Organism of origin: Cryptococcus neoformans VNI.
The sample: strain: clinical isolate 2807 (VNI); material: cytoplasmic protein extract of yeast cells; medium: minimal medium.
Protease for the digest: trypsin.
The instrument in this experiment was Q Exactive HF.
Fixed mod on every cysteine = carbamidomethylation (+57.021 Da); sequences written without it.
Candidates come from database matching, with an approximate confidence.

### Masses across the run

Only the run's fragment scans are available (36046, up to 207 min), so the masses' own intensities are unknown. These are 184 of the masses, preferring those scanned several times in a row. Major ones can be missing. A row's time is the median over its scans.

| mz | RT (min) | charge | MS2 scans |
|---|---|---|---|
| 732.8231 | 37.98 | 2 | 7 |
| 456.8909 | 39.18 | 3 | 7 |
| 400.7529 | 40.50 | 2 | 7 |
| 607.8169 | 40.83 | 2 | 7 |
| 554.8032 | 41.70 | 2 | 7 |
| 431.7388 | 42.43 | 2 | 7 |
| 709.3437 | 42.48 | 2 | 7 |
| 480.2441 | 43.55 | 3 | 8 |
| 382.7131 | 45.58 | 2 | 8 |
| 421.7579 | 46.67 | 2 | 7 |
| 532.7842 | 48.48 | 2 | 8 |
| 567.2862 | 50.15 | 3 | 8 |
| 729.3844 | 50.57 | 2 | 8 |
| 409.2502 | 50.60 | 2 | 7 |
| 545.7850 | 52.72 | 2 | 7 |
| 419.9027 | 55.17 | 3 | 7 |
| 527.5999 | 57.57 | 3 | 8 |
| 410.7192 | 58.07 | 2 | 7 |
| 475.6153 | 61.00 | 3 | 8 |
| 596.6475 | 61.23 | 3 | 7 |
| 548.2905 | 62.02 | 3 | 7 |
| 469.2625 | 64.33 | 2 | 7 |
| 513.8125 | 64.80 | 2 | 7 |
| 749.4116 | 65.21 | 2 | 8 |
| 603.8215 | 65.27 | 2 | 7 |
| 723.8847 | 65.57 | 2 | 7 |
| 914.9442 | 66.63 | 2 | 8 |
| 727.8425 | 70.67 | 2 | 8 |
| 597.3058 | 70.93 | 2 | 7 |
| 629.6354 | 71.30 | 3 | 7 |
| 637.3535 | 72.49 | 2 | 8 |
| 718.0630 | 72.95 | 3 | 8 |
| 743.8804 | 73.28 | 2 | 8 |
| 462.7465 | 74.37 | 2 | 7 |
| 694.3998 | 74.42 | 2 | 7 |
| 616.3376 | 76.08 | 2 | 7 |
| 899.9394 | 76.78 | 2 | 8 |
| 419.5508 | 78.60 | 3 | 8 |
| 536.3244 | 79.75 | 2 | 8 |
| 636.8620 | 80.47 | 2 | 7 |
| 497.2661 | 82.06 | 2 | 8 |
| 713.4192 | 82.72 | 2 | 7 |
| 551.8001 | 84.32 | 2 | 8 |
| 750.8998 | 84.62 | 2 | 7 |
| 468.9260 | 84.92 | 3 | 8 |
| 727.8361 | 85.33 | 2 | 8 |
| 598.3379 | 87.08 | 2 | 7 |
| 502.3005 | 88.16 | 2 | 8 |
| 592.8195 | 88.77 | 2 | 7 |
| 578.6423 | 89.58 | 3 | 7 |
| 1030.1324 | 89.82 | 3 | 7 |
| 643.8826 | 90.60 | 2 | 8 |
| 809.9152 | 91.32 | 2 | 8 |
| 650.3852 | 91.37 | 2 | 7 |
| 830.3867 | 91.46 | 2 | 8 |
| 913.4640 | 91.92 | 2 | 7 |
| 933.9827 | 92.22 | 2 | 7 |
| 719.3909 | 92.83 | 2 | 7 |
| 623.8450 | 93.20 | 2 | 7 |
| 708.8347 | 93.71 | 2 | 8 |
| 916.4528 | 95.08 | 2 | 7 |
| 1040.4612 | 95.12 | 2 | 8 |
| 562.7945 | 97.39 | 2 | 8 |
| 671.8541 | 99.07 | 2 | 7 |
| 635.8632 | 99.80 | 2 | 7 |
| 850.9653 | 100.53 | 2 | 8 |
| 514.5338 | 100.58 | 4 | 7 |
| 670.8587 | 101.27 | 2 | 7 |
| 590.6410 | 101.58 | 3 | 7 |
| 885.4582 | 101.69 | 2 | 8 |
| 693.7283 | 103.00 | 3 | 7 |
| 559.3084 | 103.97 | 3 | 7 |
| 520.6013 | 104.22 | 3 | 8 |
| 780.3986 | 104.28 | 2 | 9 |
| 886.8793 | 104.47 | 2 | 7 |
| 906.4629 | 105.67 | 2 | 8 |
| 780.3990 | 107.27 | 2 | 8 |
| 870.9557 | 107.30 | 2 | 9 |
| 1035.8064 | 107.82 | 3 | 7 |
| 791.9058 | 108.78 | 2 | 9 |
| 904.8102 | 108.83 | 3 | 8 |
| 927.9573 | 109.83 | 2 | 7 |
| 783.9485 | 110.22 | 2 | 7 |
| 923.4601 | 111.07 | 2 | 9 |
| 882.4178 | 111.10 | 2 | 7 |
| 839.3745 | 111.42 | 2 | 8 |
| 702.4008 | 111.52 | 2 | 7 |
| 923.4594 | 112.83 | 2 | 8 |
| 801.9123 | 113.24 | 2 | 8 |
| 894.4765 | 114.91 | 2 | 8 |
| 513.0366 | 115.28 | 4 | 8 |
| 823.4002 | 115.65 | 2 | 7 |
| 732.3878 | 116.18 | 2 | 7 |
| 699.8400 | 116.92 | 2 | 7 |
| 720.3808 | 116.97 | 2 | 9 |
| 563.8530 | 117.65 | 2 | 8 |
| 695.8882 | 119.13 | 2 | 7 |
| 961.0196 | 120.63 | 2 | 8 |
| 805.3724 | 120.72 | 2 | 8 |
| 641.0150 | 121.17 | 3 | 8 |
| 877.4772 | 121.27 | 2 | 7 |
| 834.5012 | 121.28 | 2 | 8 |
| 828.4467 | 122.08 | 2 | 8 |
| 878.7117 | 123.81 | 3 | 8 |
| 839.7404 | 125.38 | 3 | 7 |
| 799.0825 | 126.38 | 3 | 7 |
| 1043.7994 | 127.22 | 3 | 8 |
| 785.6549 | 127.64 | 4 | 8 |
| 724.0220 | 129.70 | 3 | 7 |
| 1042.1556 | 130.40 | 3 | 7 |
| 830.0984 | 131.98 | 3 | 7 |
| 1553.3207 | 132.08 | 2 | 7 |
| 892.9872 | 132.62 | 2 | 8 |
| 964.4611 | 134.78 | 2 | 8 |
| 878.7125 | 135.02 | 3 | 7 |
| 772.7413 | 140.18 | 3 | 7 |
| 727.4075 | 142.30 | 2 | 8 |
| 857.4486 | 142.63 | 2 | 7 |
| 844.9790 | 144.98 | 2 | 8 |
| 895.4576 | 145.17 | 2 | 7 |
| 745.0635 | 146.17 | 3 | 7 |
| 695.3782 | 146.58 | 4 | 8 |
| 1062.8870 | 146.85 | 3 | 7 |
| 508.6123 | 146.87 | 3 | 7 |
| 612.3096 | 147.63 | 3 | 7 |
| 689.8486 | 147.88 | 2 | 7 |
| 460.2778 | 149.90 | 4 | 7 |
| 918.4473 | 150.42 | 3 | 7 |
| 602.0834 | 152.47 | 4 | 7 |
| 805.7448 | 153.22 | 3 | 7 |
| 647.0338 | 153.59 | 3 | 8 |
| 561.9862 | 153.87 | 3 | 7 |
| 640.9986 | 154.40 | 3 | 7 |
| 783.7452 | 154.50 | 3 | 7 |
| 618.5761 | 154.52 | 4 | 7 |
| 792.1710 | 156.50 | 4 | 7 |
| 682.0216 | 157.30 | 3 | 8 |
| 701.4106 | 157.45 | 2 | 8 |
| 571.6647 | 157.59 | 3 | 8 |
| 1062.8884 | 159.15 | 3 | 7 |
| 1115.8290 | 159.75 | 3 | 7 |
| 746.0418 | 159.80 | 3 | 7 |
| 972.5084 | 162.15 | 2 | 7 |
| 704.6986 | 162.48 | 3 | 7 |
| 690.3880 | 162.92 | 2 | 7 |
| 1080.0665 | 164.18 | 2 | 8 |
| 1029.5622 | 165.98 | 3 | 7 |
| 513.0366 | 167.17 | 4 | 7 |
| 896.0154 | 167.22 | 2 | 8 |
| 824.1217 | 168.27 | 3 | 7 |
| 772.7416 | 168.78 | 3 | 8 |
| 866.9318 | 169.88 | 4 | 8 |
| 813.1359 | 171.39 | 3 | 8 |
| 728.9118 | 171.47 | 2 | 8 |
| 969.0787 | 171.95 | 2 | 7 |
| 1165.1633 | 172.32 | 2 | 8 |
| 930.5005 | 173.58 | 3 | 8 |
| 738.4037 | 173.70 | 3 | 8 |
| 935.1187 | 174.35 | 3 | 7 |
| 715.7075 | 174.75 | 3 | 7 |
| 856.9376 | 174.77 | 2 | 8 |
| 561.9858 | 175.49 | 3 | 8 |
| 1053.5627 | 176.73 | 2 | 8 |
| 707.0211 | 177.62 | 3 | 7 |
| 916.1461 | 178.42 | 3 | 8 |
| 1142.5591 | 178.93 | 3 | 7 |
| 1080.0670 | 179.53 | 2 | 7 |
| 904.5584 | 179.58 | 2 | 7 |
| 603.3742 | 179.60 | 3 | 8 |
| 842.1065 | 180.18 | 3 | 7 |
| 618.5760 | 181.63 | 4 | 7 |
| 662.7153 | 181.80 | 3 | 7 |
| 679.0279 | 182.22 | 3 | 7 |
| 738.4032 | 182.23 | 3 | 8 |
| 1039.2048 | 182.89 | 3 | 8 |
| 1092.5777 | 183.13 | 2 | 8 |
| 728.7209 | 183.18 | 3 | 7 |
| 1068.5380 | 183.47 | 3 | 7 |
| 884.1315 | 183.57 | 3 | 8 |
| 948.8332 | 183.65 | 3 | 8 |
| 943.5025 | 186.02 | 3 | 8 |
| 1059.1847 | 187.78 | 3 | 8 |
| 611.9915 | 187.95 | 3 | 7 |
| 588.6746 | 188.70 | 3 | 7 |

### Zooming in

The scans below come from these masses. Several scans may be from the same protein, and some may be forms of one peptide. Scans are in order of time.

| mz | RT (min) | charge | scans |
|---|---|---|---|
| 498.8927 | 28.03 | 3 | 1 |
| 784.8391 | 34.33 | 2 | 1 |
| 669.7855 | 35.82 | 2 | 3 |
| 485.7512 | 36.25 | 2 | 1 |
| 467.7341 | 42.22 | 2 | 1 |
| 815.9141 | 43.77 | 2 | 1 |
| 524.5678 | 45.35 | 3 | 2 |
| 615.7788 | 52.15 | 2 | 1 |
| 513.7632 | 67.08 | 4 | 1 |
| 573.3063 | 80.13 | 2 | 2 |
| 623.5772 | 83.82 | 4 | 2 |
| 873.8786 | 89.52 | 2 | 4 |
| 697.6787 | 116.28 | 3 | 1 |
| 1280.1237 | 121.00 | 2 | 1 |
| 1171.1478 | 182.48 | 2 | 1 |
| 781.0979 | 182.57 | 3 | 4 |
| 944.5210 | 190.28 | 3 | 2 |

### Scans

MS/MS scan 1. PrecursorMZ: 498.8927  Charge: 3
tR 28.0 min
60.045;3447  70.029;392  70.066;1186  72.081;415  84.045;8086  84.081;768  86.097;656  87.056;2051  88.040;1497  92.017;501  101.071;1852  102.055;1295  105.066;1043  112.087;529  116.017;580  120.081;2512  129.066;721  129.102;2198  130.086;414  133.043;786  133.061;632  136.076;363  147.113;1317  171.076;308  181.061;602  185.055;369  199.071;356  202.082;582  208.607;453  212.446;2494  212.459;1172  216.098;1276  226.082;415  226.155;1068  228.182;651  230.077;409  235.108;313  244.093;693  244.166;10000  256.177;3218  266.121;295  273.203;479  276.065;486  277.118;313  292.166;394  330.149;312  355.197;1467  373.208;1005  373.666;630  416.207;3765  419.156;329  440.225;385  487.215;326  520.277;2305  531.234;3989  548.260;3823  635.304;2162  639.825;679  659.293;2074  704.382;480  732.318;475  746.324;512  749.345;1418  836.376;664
Fragment ions:
147.113	y_1 +K
244.166	y_2 +P
373.208	y_3 +E
520.277	y_4 +F
635.304	y_5 +D
749.345	y_6 +N
836.376	y_7 +S
256.177	b_2 +RV
416.207	b_3 +C
208.607	b_3²⁺
531.234	b_4 +D
266.121	b_4²⁺
659.293	b_5 +Q
330.149	b_5²⁺
746.324	b_6 +S
373.666	b_6²⁺
129.102	y_1-H2O
130.086	y_1-NH3
226.155	y_2-H2O
355.197	y_3-H2O
732.318	y_6-NH3
120.081	b_2-NH3²⁺
228.182	a_2
202.082	int. SN
216.098	int. QS
230.077	int. ND
244.093	int. DQ
276.065	int. CD
277.118	int. FE
60.045	immonium S
70.066	immonium P
72.081	immonium V
84.045	immonium E-H2O
84.081	immonium K-NH3
87.056	immonium N
88.040	immonium D
101.071	immonium Q
102.055	immonium E
112.087	immonium R-NH3
133.043	immonium C(cam)
Ranking:
#1 RVCDQSNDFEPK: high, 99%
Source protein: Alcohol dehydrogenase (NADP ) (CNAG_01896, J9VUF9)

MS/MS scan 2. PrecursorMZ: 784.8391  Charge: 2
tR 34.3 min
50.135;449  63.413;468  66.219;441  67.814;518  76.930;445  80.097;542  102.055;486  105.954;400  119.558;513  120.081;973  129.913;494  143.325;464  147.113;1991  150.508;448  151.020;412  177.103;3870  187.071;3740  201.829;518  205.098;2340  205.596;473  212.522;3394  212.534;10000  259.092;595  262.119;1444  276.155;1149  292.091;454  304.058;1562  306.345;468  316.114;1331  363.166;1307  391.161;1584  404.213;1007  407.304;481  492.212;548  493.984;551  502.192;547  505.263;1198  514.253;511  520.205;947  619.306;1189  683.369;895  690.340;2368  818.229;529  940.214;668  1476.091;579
Fragment ions:
147.113	y_1 +K
276.155	y_2 +E
404.213	y_3 +Q
505.263	y_4 +T
619.306	y_5 +N
690.340	y_6 +A
205.098	b_2 +GF
262.119	b_3 +G
391.161	b_4 +E
520.205	b_5 +E
502.192	b_5-H2O
177.103	a_2
363.166	a_4
492.212	a_5
316.114	int. GEE
102.055	immonium E
120.081	immonium F
Ranking:
#1 GFGEEETEANTQEK: high, 99%
Source protein: Lupus La protein (CNAG_02301, J9VQ46)

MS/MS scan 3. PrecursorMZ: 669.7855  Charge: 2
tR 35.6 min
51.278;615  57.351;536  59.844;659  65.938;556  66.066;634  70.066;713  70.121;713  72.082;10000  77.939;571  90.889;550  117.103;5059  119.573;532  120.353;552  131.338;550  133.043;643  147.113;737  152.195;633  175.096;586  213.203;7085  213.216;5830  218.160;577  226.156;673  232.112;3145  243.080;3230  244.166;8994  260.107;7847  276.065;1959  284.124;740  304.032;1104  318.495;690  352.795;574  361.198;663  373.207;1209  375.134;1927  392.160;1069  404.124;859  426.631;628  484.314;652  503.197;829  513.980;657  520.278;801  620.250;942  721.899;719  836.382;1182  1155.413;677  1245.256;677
Compared with scan 1, this peptide measures about 156.10 Da lighter. Shared peaks include scan 1's y_1, y_2, y_3, y_4 and y_7. Shifted by that mass: that scan's b_3 to 260.107 (b_2 here), b_4 to 375.134 (b_3 here), b_5 to 503.197 (b_4 here).
Fragment ions:
147.113	y_1 +K
244.166	y_2 +P
373.207	y_3 +E
520.278	y_4 +F
836.382	y_7 +SND
620.250	y_10²⁺ +CDQ
260.107	b_2 +VC
375.134	b_3 +D
503.197	b_4 +Q
226.156	y_2-H2O
232.112	a_2
276.065	int. CD
404.124	int. CDQ
70.066	immonium P
72.082	immonium V
133.043	immonium C(cam)
Ranking:
#1 VCDQSNDFEPK: high, 99%
Source protein: Alcohol dehydrogenase (NADP ) (CNAG_01896, J9VUF9)

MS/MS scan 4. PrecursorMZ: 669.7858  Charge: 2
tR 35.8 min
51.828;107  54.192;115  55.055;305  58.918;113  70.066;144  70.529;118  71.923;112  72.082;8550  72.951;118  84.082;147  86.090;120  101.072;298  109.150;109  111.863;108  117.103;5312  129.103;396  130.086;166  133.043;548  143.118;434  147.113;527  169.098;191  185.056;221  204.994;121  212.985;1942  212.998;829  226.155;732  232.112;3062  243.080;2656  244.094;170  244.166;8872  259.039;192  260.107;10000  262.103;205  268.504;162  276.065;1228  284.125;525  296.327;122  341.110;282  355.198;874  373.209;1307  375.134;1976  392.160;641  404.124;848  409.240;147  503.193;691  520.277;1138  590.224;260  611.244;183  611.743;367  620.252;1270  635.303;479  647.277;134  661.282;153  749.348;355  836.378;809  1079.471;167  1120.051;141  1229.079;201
Same precursor as scan 3 and at about the same time. Recurring here: that scan's b_3, b_4, y_1, y_2, y_3, y_4, y_7 and y_10²⁺.
Fragment ions:
147.113	y_1 +K
244.166	y_2 +P
373.209	y_3 +E
520.277	y_4 +F
635.303	y_5 +D
749.348	y_6 +N
836.378	y_7 +S
1079.471	y_9 +DQ
620.252	y_10²⁺ +C
260.107	b_2 +VC
375.134	b_3 +D
503.193	b_4 +Q
590.224	b_5 +S
129.103	y_1-H2O
130.086	y_1-NH3
226.155	y_2-H2O
355.198	y_3-H2O
611.244	y_10-H2O²⁺
611.743	y_10-NH3²⁺
232.112	a_2
244.094	int. DQ
276.065	int. CD
404.124	int. CDQ
70.066	immonium P
72.082	immonium V
84.082	immonium K-NH3
101.072	immonium Q
133.043	immonium C(cam)
Ranking:
#1 VCDQSNDFEPK: high, 99%
Source protein: Alcohol dehydrogenase (NADP ) (CNAG_01896, J9VUF9)

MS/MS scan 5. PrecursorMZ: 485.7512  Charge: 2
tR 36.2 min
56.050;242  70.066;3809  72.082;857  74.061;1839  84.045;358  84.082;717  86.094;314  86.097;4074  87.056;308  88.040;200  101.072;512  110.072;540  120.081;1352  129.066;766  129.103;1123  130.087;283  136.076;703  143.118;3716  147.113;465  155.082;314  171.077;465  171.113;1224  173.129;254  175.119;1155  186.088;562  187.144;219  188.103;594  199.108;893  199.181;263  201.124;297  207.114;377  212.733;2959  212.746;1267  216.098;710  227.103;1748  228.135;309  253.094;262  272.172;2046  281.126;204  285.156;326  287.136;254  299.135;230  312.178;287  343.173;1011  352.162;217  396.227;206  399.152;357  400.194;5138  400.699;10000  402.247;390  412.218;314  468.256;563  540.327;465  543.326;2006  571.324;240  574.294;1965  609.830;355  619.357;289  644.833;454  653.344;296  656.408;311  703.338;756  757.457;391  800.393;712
Fragment ions:
175.119	y_1 +R
402.247	y_3 +IN
574.294	y_5 +GD
703.338	y_6 +E
800.393	y_7 +P
400.699	y_7²⁺
171.113	b_2 +GI
143.118	a_2
199.108	int. PE-CO
227.103	int. PE
228.135	int. IN
399.152	int. PEGD
70.066	immonium P
84.045	immonium E-H2O
86.097	immonium L/I
87.056	immonium N
88.040	immonium D
Ranking:
#1 GIPEGDINR: high, 98%
Source protein: Lupus La protein (CNAG_02301, J9VQ46)

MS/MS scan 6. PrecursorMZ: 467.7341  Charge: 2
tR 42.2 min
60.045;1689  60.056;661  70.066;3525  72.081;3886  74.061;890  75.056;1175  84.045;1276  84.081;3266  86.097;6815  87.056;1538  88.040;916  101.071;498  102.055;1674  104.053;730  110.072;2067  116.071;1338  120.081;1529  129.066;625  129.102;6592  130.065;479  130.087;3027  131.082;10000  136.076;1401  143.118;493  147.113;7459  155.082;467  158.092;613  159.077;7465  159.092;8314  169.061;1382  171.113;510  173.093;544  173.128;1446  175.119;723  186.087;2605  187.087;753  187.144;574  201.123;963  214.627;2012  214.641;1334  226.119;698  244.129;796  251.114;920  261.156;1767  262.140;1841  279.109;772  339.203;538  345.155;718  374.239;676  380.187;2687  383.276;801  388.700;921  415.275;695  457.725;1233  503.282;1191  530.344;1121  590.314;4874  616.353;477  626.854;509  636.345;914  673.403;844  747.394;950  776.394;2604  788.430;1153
Fragment ions:
147.113	y_1 +K
261.156	y_2 +N
374.239	y_3 +I
503.282	y_4 +E
590.314	y_5 +S
776.394	y_6 +W
388.700	y_6²⁺
159.077	b_2 +SA
345.155	b_3 +W
129.102	y_1-H2O
130.087	y_1-NH3
244.129	y_2-NH3
380.187	y_6-NH3²⁺
60.045	a_1
131.082	a_2
84.045	immonium E-H2O
84.081	immonium K-NH3
86.097	immonium L/I
87.056	immonium N
102.055	immonium E
159.092	immonium W
Ranking:
#1 SAWSEINK: high, 99%
Source protein: Translin (CNAG_03343, J9VQM4)

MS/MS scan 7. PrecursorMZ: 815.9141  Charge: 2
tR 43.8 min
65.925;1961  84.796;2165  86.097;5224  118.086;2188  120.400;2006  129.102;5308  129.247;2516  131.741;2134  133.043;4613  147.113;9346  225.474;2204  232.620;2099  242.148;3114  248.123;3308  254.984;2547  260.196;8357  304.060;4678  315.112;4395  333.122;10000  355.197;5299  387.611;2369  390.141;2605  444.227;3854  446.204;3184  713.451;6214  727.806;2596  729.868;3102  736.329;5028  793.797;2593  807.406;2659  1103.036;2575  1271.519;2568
Fragment ions:
147.113	y_1 +K
260.196	y_2 +L
729.868	y_14²⁺
333.122	b_3 +ATC
446.204	b_4 +I
129.102	y_1-H2O
315.112	b_3-H2O
807.406	prec-NH3²⁺
242.148	int. IGA
86.097	immonium L/I
133.043	immonium C(cam)
Ranking:
#1 ATCIGANHSSATSLLK: fairly high, 90%
Source protein: Proteasome subunit alpha type (CNAG_05792, J9VRS2)

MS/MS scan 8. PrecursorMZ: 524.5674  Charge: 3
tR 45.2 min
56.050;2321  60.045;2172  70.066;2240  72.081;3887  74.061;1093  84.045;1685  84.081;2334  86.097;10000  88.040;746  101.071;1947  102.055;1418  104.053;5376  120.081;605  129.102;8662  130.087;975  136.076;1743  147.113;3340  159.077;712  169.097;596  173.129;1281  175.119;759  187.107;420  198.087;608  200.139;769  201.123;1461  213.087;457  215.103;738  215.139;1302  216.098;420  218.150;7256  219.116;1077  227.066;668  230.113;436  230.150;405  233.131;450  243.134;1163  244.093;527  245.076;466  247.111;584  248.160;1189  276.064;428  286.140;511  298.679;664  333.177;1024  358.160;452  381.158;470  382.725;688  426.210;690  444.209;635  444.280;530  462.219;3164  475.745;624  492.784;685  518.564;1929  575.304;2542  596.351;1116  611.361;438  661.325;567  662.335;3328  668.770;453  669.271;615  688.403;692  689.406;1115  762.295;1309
Fragment ions:
147.113	y_1 +K
74.061	y_1²⁺
218.150	y_2 +A
333.177	y_3 +D
462.219	y_4 +E
575.304	y_5 +L
662.335	y_6 +S
244.093	b_2 +QD
129.102	y_1-H2O
130.087	y_1-NH3
200.139	y_2-H2O
201.123	y_2-NH3
444.209	y_4-H2O
227.066	b_2-NH3
762.295	b_6-NH3
381.158	b_6-H2O²⁺
668.770	b_11-H2O²⁺
101.071	a_1
216.098	a_2
518.564	prec-H2O³⁺
215.139	int. LE-CO
243.134	int. LE
245.076	int. ED
358.160	int. LED
60.045	immonium S
84.045	immonium E-H2O
84.081	immonium K-NH3
86.097	immonium L/I
88.040	immonium D
102.055	immonium E
104.053	immonium M
136.076	immonium Y
669.271	b_11-H2O²⁺ iso1
Ranking:
#1 QDYKEDMSLEDAK: high, 99%
Source protein: Proteasome subunit alpha type (CNAG_05792, J9VRS2)

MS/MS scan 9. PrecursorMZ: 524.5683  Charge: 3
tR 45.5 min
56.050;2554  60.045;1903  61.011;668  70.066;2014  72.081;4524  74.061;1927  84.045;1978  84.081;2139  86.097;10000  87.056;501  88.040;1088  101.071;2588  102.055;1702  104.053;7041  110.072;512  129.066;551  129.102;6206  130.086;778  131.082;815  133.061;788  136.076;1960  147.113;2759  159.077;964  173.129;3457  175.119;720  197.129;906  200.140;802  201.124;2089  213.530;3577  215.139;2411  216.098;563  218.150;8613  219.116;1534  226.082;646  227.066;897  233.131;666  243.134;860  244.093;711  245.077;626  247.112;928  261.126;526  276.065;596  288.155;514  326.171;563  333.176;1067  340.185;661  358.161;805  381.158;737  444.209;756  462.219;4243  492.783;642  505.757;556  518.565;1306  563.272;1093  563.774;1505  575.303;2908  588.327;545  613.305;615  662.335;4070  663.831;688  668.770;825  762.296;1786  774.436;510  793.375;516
Same precursor as scan 8 and at about the same time. Recurring here: scan 8's b_2, y_1, y_1²⁺, y_2, y_3, y_4, y_5 and y_6.
Fragment ions:
147.113	y_1 +K
74.061	y_1²⁺
218.150	y_2 +A
333.176	y_3 +D
462.219	y_4 +E
575.303	y_5 +L
288.155	y_5²⁺
662.335	y_6 +S
793.375	y_7 +M
244.093	b_2 +QD
129.102	y_1-H2O
130.086	y_1-NH3
200.140	y_2-H2O
201.124	y_2-NH3
444.209	y_4-H2O
226.082	b_2-H2O
227.066	b_2-NH3
762.296	b_6-NH3
381.158	b_6-H2O²⁺
668.770	b_11-H2O²⁺
101.071	a_1
216.098	a_2
518.565	prec-H2O³⁺
215.139	int. LE-CO
243.134	int. LE
245.077	int. ED
358.161	int. LED
60.045	immonium S
84.045	immonium E-H2O
84.081	immonium K-NH3
86.097	immonium L/I
88.040	immonium D
102.055	immonium E
104.053	immonium M
136.076	immonium Y
Ranking:
#1 QDYKEDMSLEDAK: high, 99%
Source protein: Proteasome subunit alpha type (CNAG_05792, J9VRS2)

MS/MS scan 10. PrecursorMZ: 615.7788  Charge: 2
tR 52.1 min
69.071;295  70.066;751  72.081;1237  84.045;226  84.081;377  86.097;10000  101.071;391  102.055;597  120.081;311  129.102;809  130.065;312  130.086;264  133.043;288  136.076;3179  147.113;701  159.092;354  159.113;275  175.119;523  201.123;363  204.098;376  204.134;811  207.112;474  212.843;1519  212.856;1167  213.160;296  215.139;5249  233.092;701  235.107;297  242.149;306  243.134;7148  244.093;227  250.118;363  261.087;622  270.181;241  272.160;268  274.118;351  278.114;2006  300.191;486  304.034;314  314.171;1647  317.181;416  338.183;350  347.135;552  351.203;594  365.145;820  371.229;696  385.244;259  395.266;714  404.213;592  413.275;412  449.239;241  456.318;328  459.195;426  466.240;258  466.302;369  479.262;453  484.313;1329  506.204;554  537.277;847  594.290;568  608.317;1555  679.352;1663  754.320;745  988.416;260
Fragment ions:
147.113	y_1 +K
204.134	y_2 +G
351.203	y_3 +F
479.262	y_4 +Q
594.290	y_5 +D
754.320	y_6 +C
459.195	y_7²⁺ +Y
988.416	y_8 +A
243.134	b_2 +IE
314.171	b_3 +A
129.102	y_1-H2O
130.086	y_1-NH3
215.139	a_2
207.112	int. AY-CO
235.107	int. AY
244.093	int. DQ
84.045	immonium E-H2O
84.081	immonium K-NH3
86.097	immonium L/I
101.071	immonium Q
102.055	immonium E
120.081	immonium F
133.043	immonium C(cam)
136.076	immonium Y
Ranking:
#1 IEAYCDQFGK: high, 99%
Source protein: Lupus La protein (CNAG_02301, J9VQ46)
Probably mixed in: YNSWAAAQYR, charge 2, m/z 615.29; its peaks: y_1 175.119, b_2 278.114, y_2 338.183, b_3 365.145, y_3 466.240, y_4 537.277, y_5 608.317, y_6 679.352

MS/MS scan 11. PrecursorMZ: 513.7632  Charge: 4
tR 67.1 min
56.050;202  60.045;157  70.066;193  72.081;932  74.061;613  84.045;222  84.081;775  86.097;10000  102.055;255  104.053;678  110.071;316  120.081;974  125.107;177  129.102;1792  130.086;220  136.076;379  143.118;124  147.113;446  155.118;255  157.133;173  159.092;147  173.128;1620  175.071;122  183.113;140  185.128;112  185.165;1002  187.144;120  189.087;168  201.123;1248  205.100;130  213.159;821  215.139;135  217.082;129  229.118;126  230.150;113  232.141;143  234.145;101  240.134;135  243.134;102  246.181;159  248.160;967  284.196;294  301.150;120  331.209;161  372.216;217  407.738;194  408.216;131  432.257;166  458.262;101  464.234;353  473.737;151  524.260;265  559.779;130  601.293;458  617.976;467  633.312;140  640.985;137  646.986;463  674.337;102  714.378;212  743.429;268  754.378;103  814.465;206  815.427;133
Fragment ions:
147.113	y_1 +K
74.061	y_1²⁺
248.160	y_2 +T
464.234	y_4 +SE
601.293	y_5 +H
301.150	y_5²⁺
714.378	y_6 +L
815.427	y_7 +T
408.216	y_7²⁺
473.737	y_8²⁺ +M
524.260	y_9²⁺ +T
559.779	y_10²⁺ +A
633.312	y_11²⁺ +F
754.378	y_13²⁺ +LE
617.976	y_16³⁺ +SEK
646.986	y_17³⁺ +S
201.123	b_2 +LS
129.102	y_1-H2O
130.086	y_1-NH3
230.150	y_2-H2O
183.113	b_2-H2O
173.128	a_2
175.071	int. SS
187.144	int. TL-CO
189.087	int. SE-CO
215.139	int. TL
217.082	int. SE
243.134	int. LE
458.262	int. SEKL
60.045	immonium S
84.045	immonium E-H2O
84.081	immonium K-NH3
86.097	immonium L/I
102.055	immonium E
104.053	immonium M
110.071	immonium H
120.081	immonium F
Ranking:
#1 LSSEKLEFATMTLHSETK: high, 99%
Source protein: Proteasome subunit alpha type (CNAG_05792, J9VRS2)

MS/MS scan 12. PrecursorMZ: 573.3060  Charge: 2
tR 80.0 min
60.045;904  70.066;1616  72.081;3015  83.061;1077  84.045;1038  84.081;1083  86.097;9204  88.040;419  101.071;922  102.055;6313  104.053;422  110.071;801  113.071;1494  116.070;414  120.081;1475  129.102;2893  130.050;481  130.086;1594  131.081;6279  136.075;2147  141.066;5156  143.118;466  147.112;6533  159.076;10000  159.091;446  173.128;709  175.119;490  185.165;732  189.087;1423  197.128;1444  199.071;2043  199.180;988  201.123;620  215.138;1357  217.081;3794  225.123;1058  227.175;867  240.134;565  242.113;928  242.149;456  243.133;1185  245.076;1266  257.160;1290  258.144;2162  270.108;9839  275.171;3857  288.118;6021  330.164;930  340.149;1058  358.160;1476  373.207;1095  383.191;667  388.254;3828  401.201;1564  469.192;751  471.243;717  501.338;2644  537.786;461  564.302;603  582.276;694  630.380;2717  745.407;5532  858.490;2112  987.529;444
Fragment ions:
147.112	y_1 +K
275.171	y_2 +Q
388.254	y_3 +L
501.338	y_4 +L
630.380	y_5 +E
745.407	y_6 +D
373.207	y_6²⁺
858.490	y_7 +L
987.529	y_8 +E
537.786	y_9²⁺ +S
159.076	b_2 +AS
288.118	b_3 +E
401.201	b_4 +L
129.102	y_1-H2O
130.086	y_1-NH3
257.160	y_2-H2O
258.144	y_2-NH3
141.066	b_2-H2O
270.108	b_3-H2O
383.191	b_4-H2O
131.081	a_2
564.302	prec-H2O²⁺
189.087	int. SE-CO
199.071	int. SE-H2O
199.180	int. LL-CO
215.138	int. EL-CO
217.081	int. SE
225.123	int. EL-H2O
227.175	int. LL
242.149	int. LQ
243.133	int. EL
245.076	int. DE
330.164	int. SEL
340.149	int. ELD-H2O
358.160	int. ELD
471.243	int. LDEL
60.045	immonium S
84.045	immonium E-H2O
84.081	immonium K-NH3
86.097	immonium L/I
88.040	immonium D
101.071	immonium Q
102.055	immonium E
Ranking:
#1 ASELDELLQK: high, 99%
Source protein: Proteasome subunit alpha type (CNAG_05792, J9VRS2)

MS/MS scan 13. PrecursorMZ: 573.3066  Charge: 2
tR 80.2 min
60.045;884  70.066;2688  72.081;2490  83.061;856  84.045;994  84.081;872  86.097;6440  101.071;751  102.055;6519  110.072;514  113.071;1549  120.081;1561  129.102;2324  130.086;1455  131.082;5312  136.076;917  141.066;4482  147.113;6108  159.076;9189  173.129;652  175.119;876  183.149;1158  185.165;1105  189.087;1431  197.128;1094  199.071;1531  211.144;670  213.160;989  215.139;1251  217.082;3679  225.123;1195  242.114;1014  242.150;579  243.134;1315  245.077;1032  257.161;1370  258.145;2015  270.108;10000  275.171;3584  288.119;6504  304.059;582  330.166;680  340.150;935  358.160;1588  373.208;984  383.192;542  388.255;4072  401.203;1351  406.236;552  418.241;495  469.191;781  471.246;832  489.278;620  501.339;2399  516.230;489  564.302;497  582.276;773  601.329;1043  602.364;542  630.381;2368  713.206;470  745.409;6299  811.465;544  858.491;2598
The same precursor as scan 12 and at about the same time. Recurring here: scan 12's y_1, y_2, y_3, y_4, y_5, y_6, y_6²⁺ and y_7.
Fragment ions:
147.113	y_1 +K
275.171	y_2 +Q
388.255	y_3 +L
501.339	y_4 +L
630.381	y_5 +E
745.409	y_6 +D
373.208	y_6²⁺
858.491	y_7 +L
159.076	b_2 +AS
288.119	b_3 +E
401.203	b_4 +L
516.230	b_5 +D
129.102	y_1-H2O
130.086	y_1-NH3
257.161	y_2-H2O
258.145	y_2-NH3
141.066	b_2-H2O
270.108	b_3-H2O
383.192	b_4-H2O
131.082	a_2
564.302	prec-H2O²⁺
189.087	int. SE-CO
199.071	int. SE-H2O
215.139	int. EL-CO
217.082	int. SE
225.123	int. EL-H2O
242.150	int. LQ
243.134	int. EL
245.077	int. DE
330.166	int. SEL
340.150	int. ELD-H2O
358.160	int. ELD
471.246	int. LDEL
60.045	immonium S
84.045	immonium E-H2O
84.081	immonium K-NH3
86.097	immonium L/I
101.071	immonium Q
102.055	immonium E
Ranking:
#1 ASELDELLQK: high, 99%
Source protein: Proteasome subunit alpha type (CNAG_05792, J9VRS2)

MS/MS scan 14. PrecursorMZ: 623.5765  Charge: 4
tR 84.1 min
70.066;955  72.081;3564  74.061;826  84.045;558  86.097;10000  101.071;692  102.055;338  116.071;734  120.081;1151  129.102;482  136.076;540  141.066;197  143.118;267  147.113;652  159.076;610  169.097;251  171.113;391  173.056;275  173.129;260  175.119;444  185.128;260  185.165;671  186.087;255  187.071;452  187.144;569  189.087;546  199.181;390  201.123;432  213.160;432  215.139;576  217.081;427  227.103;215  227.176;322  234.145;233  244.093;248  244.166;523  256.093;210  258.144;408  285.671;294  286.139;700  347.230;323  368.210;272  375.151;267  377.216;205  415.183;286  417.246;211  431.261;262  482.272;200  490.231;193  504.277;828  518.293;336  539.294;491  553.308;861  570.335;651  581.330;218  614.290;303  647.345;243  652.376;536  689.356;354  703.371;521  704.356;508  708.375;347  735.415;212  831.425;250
Fragment ions: none made
Ranking: unassigned

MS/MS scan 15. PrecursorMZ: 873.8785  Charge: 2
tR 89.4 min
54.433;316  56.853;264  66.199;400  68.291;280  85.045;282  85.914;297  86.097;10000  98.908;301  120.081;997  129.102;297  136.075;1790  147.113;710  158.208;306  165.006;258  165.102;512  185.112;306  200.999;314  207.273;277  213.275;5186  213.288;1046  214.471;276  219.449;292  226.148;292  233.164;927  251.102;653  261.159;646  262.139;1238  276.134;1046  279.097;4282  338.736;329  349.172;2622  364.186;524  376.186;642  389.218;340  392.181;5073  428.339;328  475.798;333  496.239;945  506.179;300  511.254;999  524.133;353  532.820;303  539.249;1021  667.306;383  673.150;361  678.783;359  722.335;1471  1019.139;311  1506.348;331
Fragment ions:
147.113	y_1 +K
262.139	y_2 +D
349.172	y_3 +S
496.239	y_4 +F
722.335	y_6 +PE
279.097	b_2 +YD
392.181	b_3 +I
539.249	b_4 +F
667.306	b_5 +Q
129.102	y_1-H2O
251.102	a_2
364.186	a_3
511.254	a_4
233.164	int. IF-CO
261.159	int. IF
276.134	int. FQ
376.186	int. DIF
389.218	int. IFQ
86.097	immonium L/I
120.081	immonium F
136.075	immonium Y
Ranking:
#1 YDIFQENDPEFSDK: high, 99%
Source protein: Alcohol dehydrogenase (NADP ) (CNAG_01896, J9VUF9)

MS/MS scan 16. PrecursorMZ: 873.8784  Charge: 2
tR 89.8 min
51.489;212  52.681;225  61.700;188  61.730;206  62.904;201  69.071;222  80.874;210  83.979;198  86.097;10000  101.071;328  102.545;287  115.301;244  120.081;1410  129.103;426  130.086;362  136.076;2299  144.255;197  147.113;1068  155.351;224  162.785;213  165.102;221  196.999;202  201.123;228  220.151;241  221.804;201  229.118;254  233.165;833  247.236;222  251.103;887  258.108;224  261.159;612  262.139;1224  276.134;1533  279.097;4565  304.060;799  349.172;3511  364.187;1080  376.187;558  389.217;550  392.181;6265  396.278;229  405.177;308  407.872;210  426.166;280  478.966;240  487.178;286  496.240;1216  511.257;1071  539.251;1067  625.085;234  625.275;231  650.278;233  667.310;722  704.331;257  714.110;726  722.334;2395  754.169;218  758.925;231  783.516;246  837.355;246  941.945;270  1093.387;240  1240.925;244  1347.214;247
The same precursor as scan 15 and at about the same time. Shared peaks include that scan's b_3, b_4, b_5, y_1, y_2, y_3, y_4 and y_6.
Fragment ions:
147.113	y_1 +K
262.139	y_2 +D
349.172	y_3 +S
496.240	y_4 +F
722.334	y_6 +PE
837.355	y_7 +D
279.097	b_2 +YD
392.181	b_3 +I
539.251	b_4 +F
667.310	b_5 +Q
129.103	y_1-H2O
130.086	y_1-NH3
704.331	y_6-H2O
650.278	b_5-NH3
251.103	a_2
364.187	a_3
511.257	a_4
201.123	int. DI-CO
229.118	int. DI
233.165	int. IF-CO
258.108	int. QE
261.159	int. IF
276.134	int. FQ
376.187	int. DIF
389.217	int. IFQ
405.177	int. FQE
487.178	int. QEND
86.097	immonium L/I
101.071	immonium Q
120.081	immonium F
136.076	immonium Y
Ranking:
#1 YDIFQENDPEFSDK: high, 99%
Source protein: Alcohol dehydrogenase (NADP ) (CNAG_01896, J9VUF9)

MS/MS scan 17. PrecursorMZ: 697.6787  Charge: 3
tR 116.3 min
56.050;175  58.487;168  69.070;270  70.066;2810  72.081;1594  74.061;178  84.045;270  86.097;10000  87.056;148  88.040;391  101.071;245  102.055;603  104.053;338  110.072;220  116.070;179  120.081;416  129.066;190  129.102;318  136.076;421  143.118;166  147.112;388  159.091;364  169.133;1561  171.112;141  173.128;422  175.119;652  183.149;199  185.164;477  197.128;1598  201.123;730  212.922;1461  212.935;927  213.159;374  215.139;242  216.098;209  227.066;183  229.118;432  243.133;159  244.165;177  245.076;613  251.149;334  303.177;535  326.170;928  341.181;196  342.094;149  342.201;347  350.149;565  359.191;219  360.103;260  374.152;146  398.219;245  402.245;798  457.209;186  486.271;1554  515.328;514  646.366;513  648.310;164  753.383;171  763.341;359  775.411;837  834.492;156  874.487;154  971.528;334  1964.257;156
Fragment ions:
175.119	y_1 +R
303.177	y_2 +Q
402.245	y_3 +V
515.328	y_4 +L
646.366	y_5 +M
775.411	y_6 +E
874.487	y_7 +V
971.528	y_8 +P
486.271	y_8²⁺
251.149	b_2 +HL
398.219	b_3 +F
243.133	b_4²⁺ +S
648.310	b_5 +Y
763.341	b_6 +D
169.133	int. PV-CO
185.164	int. LV-CO
197.128	int. PV
201.123	int. DI-CO
213.159	int. LV
227.066	int. DE-H2O
229.118	int. DI
245.076	int. DE
326.170	int. DIP
342.094	int. DED-H2O
360.103	int. DED
457.209	int. PVEM
70.066	immonium P
72.081	immonium V
84.045	immonium E-H2O
86.097	immonium L/I
88.040	immonium D
101.071	immonium Q
102.055	immonium E
104.053	immonium M
110.072	immonium H
120.081	immonium F
136.076	immonium Y
Ranking:
#1 HLFSYDEDIPVEMLVQR: high, 99%
Source protein: Proteasome subunit alpha type (CNAG_05792, J9VRS2)

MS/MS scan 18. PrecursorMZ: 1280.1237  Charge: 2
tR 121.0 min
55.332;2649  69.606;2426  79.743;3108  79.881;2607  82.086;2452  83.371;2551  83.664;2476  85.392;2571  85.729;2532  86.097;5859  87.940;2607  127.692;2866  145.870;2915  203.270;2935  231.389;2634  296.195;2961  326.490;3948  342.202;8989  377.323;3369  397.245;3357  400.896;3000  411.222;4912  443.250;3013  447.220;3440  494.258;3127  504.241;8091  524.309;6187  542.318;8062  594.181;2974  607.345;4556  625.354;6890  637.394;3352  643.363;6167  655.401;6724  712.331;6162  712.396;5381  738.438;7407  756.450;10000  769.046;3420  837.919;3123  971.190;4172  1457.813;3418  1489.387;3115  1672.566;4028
Fragment ions:
447.220	y_5
504.241	y_6 +G
342.202	b_3 +LLD
542.318	b_5 +LS
655.401	b_6 +L
756.450	b_7 +T
524.309	b_5-H2O
637.394	b_6-H2O
738.438	b_7-H2O
86.097	immonium L/I
Ranking:
#1 LLDLSLTPGAGVGGEGTEAWMGGGGEK: low, 60%
Source protein: Proteasome subunit alpha type (CNAG_05792, J9VRS2), if the peptide is right

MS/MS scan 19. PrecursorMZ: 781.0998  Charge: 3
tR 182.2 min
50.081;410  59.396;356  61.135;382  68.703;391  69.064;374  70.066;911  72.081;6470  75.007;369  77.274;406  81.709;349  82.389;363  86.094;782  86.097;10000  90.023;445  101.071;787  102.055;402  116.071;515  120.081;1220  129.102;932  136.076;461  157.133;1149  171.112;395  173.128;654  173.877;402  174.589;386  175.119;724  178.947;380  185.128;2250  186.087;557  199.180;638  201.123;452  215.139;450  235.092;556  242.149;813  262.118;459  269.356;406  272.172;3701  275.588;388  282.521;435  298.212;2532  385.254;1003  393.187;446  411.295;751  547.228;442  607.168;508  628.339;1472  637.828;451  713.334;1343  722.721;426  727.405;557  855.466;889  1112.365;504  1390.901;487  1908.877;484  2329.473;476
Fragment ions:
175.119	y_1 +R
272.172	y_2 +P
385.254	y_3 +L
628.339	y_5 +NE
727.405	y_6 +V
855.466	y_8 +GA
185.128	b_2 +AI
298.212	b_3 +L
411.295	b_4 +L
157.133	a_2
171.112	int. IG
173.128	int. LS-CO
186.087	int. QG
201.123	int. LS
242.149	int. LQ
70.066	immonium P
72.081	immonium V
86.097	immonium L/I
101.071	immonium Q
102.055	immonium E
136.076	immonium Y
Ranking:
#1 AILLSAEDYLQGVIGAVNELPR: fairly high, 90%
Source protein: Translin (CNAG_03343, J9VQM4)

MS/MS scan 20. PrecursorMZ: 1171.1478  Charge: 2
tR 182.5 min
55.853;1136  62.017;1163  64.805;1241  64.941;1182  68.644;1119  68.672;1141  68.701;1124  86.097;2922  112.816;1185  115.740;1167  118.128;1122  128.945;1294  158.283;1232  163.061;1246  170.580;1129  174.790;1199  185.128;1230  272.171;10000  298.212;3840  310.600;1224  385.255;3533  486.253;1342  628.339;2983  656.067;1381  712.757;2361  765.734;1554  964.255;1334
Same neutral mass as scan 19, in a different charge state and at about the same time. Shared peaks include scan 19's b_2, b_3, y_2, y_3 and y_5.
Fragment ions:
272.171	y_2 +PR
385.255	y_3 +L
628.339	y_5 +NE
185.128	b_2 +AI
298.212	b_3 +L
86.097	immonium L/I
Ranking:
#1 AILLSAEDYLQGVIGAVNELPR: low, 60%
Source protein: Translin (CNAG_03343, J9VQM4), if the peptide is right

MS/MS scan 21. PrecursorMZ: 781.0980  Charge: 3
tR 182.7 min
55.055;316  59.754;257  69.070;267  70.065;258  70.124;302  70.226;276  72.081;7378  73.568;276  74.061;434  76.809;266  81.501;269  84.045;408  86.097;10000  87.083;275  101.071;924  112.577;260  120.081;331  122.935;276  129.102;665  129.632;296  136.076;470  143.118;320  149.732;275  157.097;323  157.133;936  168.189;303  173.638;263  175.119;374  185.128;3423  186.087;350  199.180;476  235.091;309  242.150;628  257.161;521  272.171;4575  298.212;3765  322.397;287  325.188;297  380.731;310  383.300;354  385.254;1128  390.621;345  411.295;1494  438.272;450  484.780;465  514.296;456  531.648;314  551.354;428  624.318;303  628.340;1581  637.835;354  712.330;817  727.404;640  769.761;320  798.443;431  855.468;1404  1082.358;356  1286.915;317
The same precursor as scan 19 and at about the same time. The peaks in common include that scan's b_3, b_4, y_1, y_2, y_3, y_5, y_6 and y_8.
Fragment ions:
175.119	y_1 +R
272.171	y_2 +P
385.254	y_3 +L
514.296	y_4 +E
628.340	y_5 +N
727.404	y_6 +V
798.443	y_7 +A
855.468	y_8 +G
484.780	y_9²⁺ +I
185.128	b_2 +AI
298.212	b_3 +L
411.295	b_4 +L
551.354	b_6-H2O
157.133	a_2
383.300	a_4
129.102	int. GV-CO
157.097	int. GV
186.087	int. QG
242.150	int. LQ
70.065	immonium P
72.081	immonium V
84.045	immonium E-H2O
86.097	immonium L/I
101.071	immonium Q
136.076	immonium Y
Ranking:
#1 AILLSAEDYLQGVIGAVNELPR: high, 99%
Source protein: Translin (CNAG_03343, J9VQM4)

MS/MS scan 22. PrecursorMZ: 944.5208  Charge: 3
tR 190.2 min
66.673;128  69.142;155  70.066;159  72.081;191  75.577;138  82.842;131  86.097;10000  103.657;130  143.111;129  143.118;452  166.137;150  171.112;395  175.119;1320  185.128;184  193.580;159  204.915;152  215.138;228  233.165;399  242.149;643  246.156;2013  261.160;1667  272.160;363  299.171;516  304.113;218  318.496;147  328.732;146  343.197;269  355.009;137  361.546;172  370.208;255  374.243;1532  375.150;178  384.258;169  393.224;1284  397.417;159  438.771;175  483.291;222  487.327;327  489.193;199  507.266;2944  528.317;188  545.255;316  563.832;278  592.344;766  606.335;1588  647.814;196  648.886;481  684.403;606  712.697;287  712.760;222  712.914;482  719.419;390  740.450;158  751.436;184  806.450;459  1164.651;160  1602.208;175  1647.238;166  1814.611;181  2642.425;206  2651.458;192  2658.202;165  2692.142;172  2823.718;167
Fragment ions:
175.119	y_1 +R
246.156	y_2 +A
393.224	y_3 +F
507.266	y_4 +N
606.335	y_5 +V
719.419	y_6 +L
806.450	y_7 +S
261.160	b_2 +IF
374.243	b_3 +L
487.327	b_4 +L
233.165	a_2
143.118	int. GL-CO
171.112	int. GL
185.128	int. LA
215.138	int. IT
242.149	int. LAG
272.160	int. GIT
299.171	int. GLAG
304.113	int. TSD
343.197	int. AGIT
375.150	int. TSDA
72.081	immonium V
86.097	immonium L/I
Ranking:
#1 IFLLNNNILAGLAGITSDANSLVNFAR: fairly high, 90%
Source protein: Proteasome subunit alpha type (CNAG_05792, J9VRS2)

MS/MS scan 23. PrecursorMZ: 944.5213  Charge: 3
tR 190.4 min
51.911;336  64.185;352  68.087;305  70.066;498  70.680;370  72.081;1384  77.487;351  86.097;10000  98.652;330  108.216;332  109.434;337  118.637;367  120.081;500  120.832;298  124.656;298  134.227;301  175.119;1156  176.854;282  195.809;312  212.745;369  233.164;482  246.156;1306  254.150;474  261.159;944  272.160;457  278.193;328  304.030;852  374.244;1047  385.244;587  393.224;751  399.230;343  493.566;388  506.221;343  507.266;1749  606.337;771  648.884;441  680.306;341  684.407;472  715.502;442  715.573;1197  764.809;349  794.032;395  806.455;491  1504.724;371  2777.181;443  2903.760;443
Same precursor as scan 22 and at about the same time. Shared peaks include that scan's b_2, b_3, y_1, y_2, y_3, y_4, y_5 and y_7.
Fragment ions:
175.119	y_1 +R
246.156	y_2 +A
393.224	y_3 +F
507.266	y_4 +N
606.337	y_5 +V
806.455	y_7 +SL
261.159	b_2 +IF
374.244	b_3 +L
233.164	a_2
254.150	int. GIT-H2O
272.160	int. GIT
72.081	immonium V
86.097	immonium L/I
120.081	immonium F
Ranking:
#1 IFLLNNNILAGLAGITSDANSLVNFAR: fairly high, 90%
Source protein: Proteasome subunit alpha type (CNAG_05792, J9VRS2)

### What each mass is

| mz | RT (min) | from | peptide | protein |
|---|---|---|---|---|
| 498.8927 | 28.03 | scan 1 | RVCDQSNDFEPK | Alcohol dehydrogenase (NADP ) (J9VUF9) |
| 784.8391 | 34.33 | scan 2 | GFGEEETEANTQEK | Lupus La protein (J9VQ46) |
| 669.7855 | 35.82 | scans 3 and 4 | VCDQSNDFEPK | Alcohol dehydrogenase (NADP ) (J9VUF9) |
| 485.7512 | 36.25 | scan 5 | GIPEGDINR | Lupus La protein (J9VQ46) |
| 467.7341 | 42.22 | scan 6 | SAWSEINK | Translin (J9VQM4) |
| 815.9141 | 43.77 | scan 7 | ATCIGANHSSATSLLK | Proteasome subunit alpha type (J9VRS2) |
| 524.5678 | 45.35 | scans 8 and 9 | QDYKEDMSLEDAK | Proteasome subunit alpha type (J9VRS2) |
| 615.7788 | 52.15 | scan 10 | IEAYCDQFGK | Lupus La protein (J9VQ46) |
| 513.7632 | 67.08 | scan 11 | LSSEKLEFATMTLHSETK | Proteasome subunit alpha type (J9VRS2) |
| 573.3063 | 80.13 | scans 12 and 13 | ASELDELLQK | Proteasome subunit alpha type (J9VRS2) |
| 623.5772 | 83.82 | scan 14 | unknown | - |
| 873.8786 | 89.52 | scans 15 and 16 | YDIFQENDPEFSDK | Alcohol dehydrogenase (NADP ) (J9VUF9) |
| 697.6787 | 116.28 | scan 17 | HLFSYDEDIPVEMLVQR | Proteasome subunit alpha type (J9VRS2) |
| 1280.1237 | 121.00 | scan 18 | LLDLSLTPGAGVGGEGTEAWMGGGGEK (uncertain) | Proteasome subunit alpha type (J9VRS2), if the peptide is right |
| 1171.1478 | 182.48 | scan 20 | AILLSAEDYLQGVIGAVNELPR (uncertain) | Translin (J9VQM4), if the peptide is right |
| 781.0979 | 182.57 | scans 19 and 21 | AILLSAEDYLQGVIGAVNELPR | Translin (J9VQM4) |
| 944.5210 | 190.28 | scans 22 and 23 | IFLLNNNILAGLAGITSDANSLVNFAR | Proteasome subunit alpha type (J9VRS2) |

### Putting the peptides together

- Scans 1, 3, 4, 15 and 16: 3 peptides of Alcohol dehydrogenase (NADP ) (CNAG_01896, J9VUF9). These scans cover residues 298-323 of its 333 residues.
- Scans 2, 5 and 10: 3 peptides of Lupus La protein (CNAG_02301, J9VQ46). These scans cover residues 140-163 and 237-245 of its 517 residues.
- Scans 6, 19 and 21: 2 peptides of Translin (CNAG_03343, J9VQM4). These scans cover residues 47-54 and 141-162 of its 232 residues. Scan 20 may belong here too.
- Scans 7, 8, 9, 11, 12, 13, 17, 22 and 23: 6 peptides of Proteasome subunit alpha type (CNAG_05792, J9VRS2). These scans cover residues 82-108, 114-130, 178-206, 222-239 and 248-257 of its 285 residues. Scan 18 may belong here too.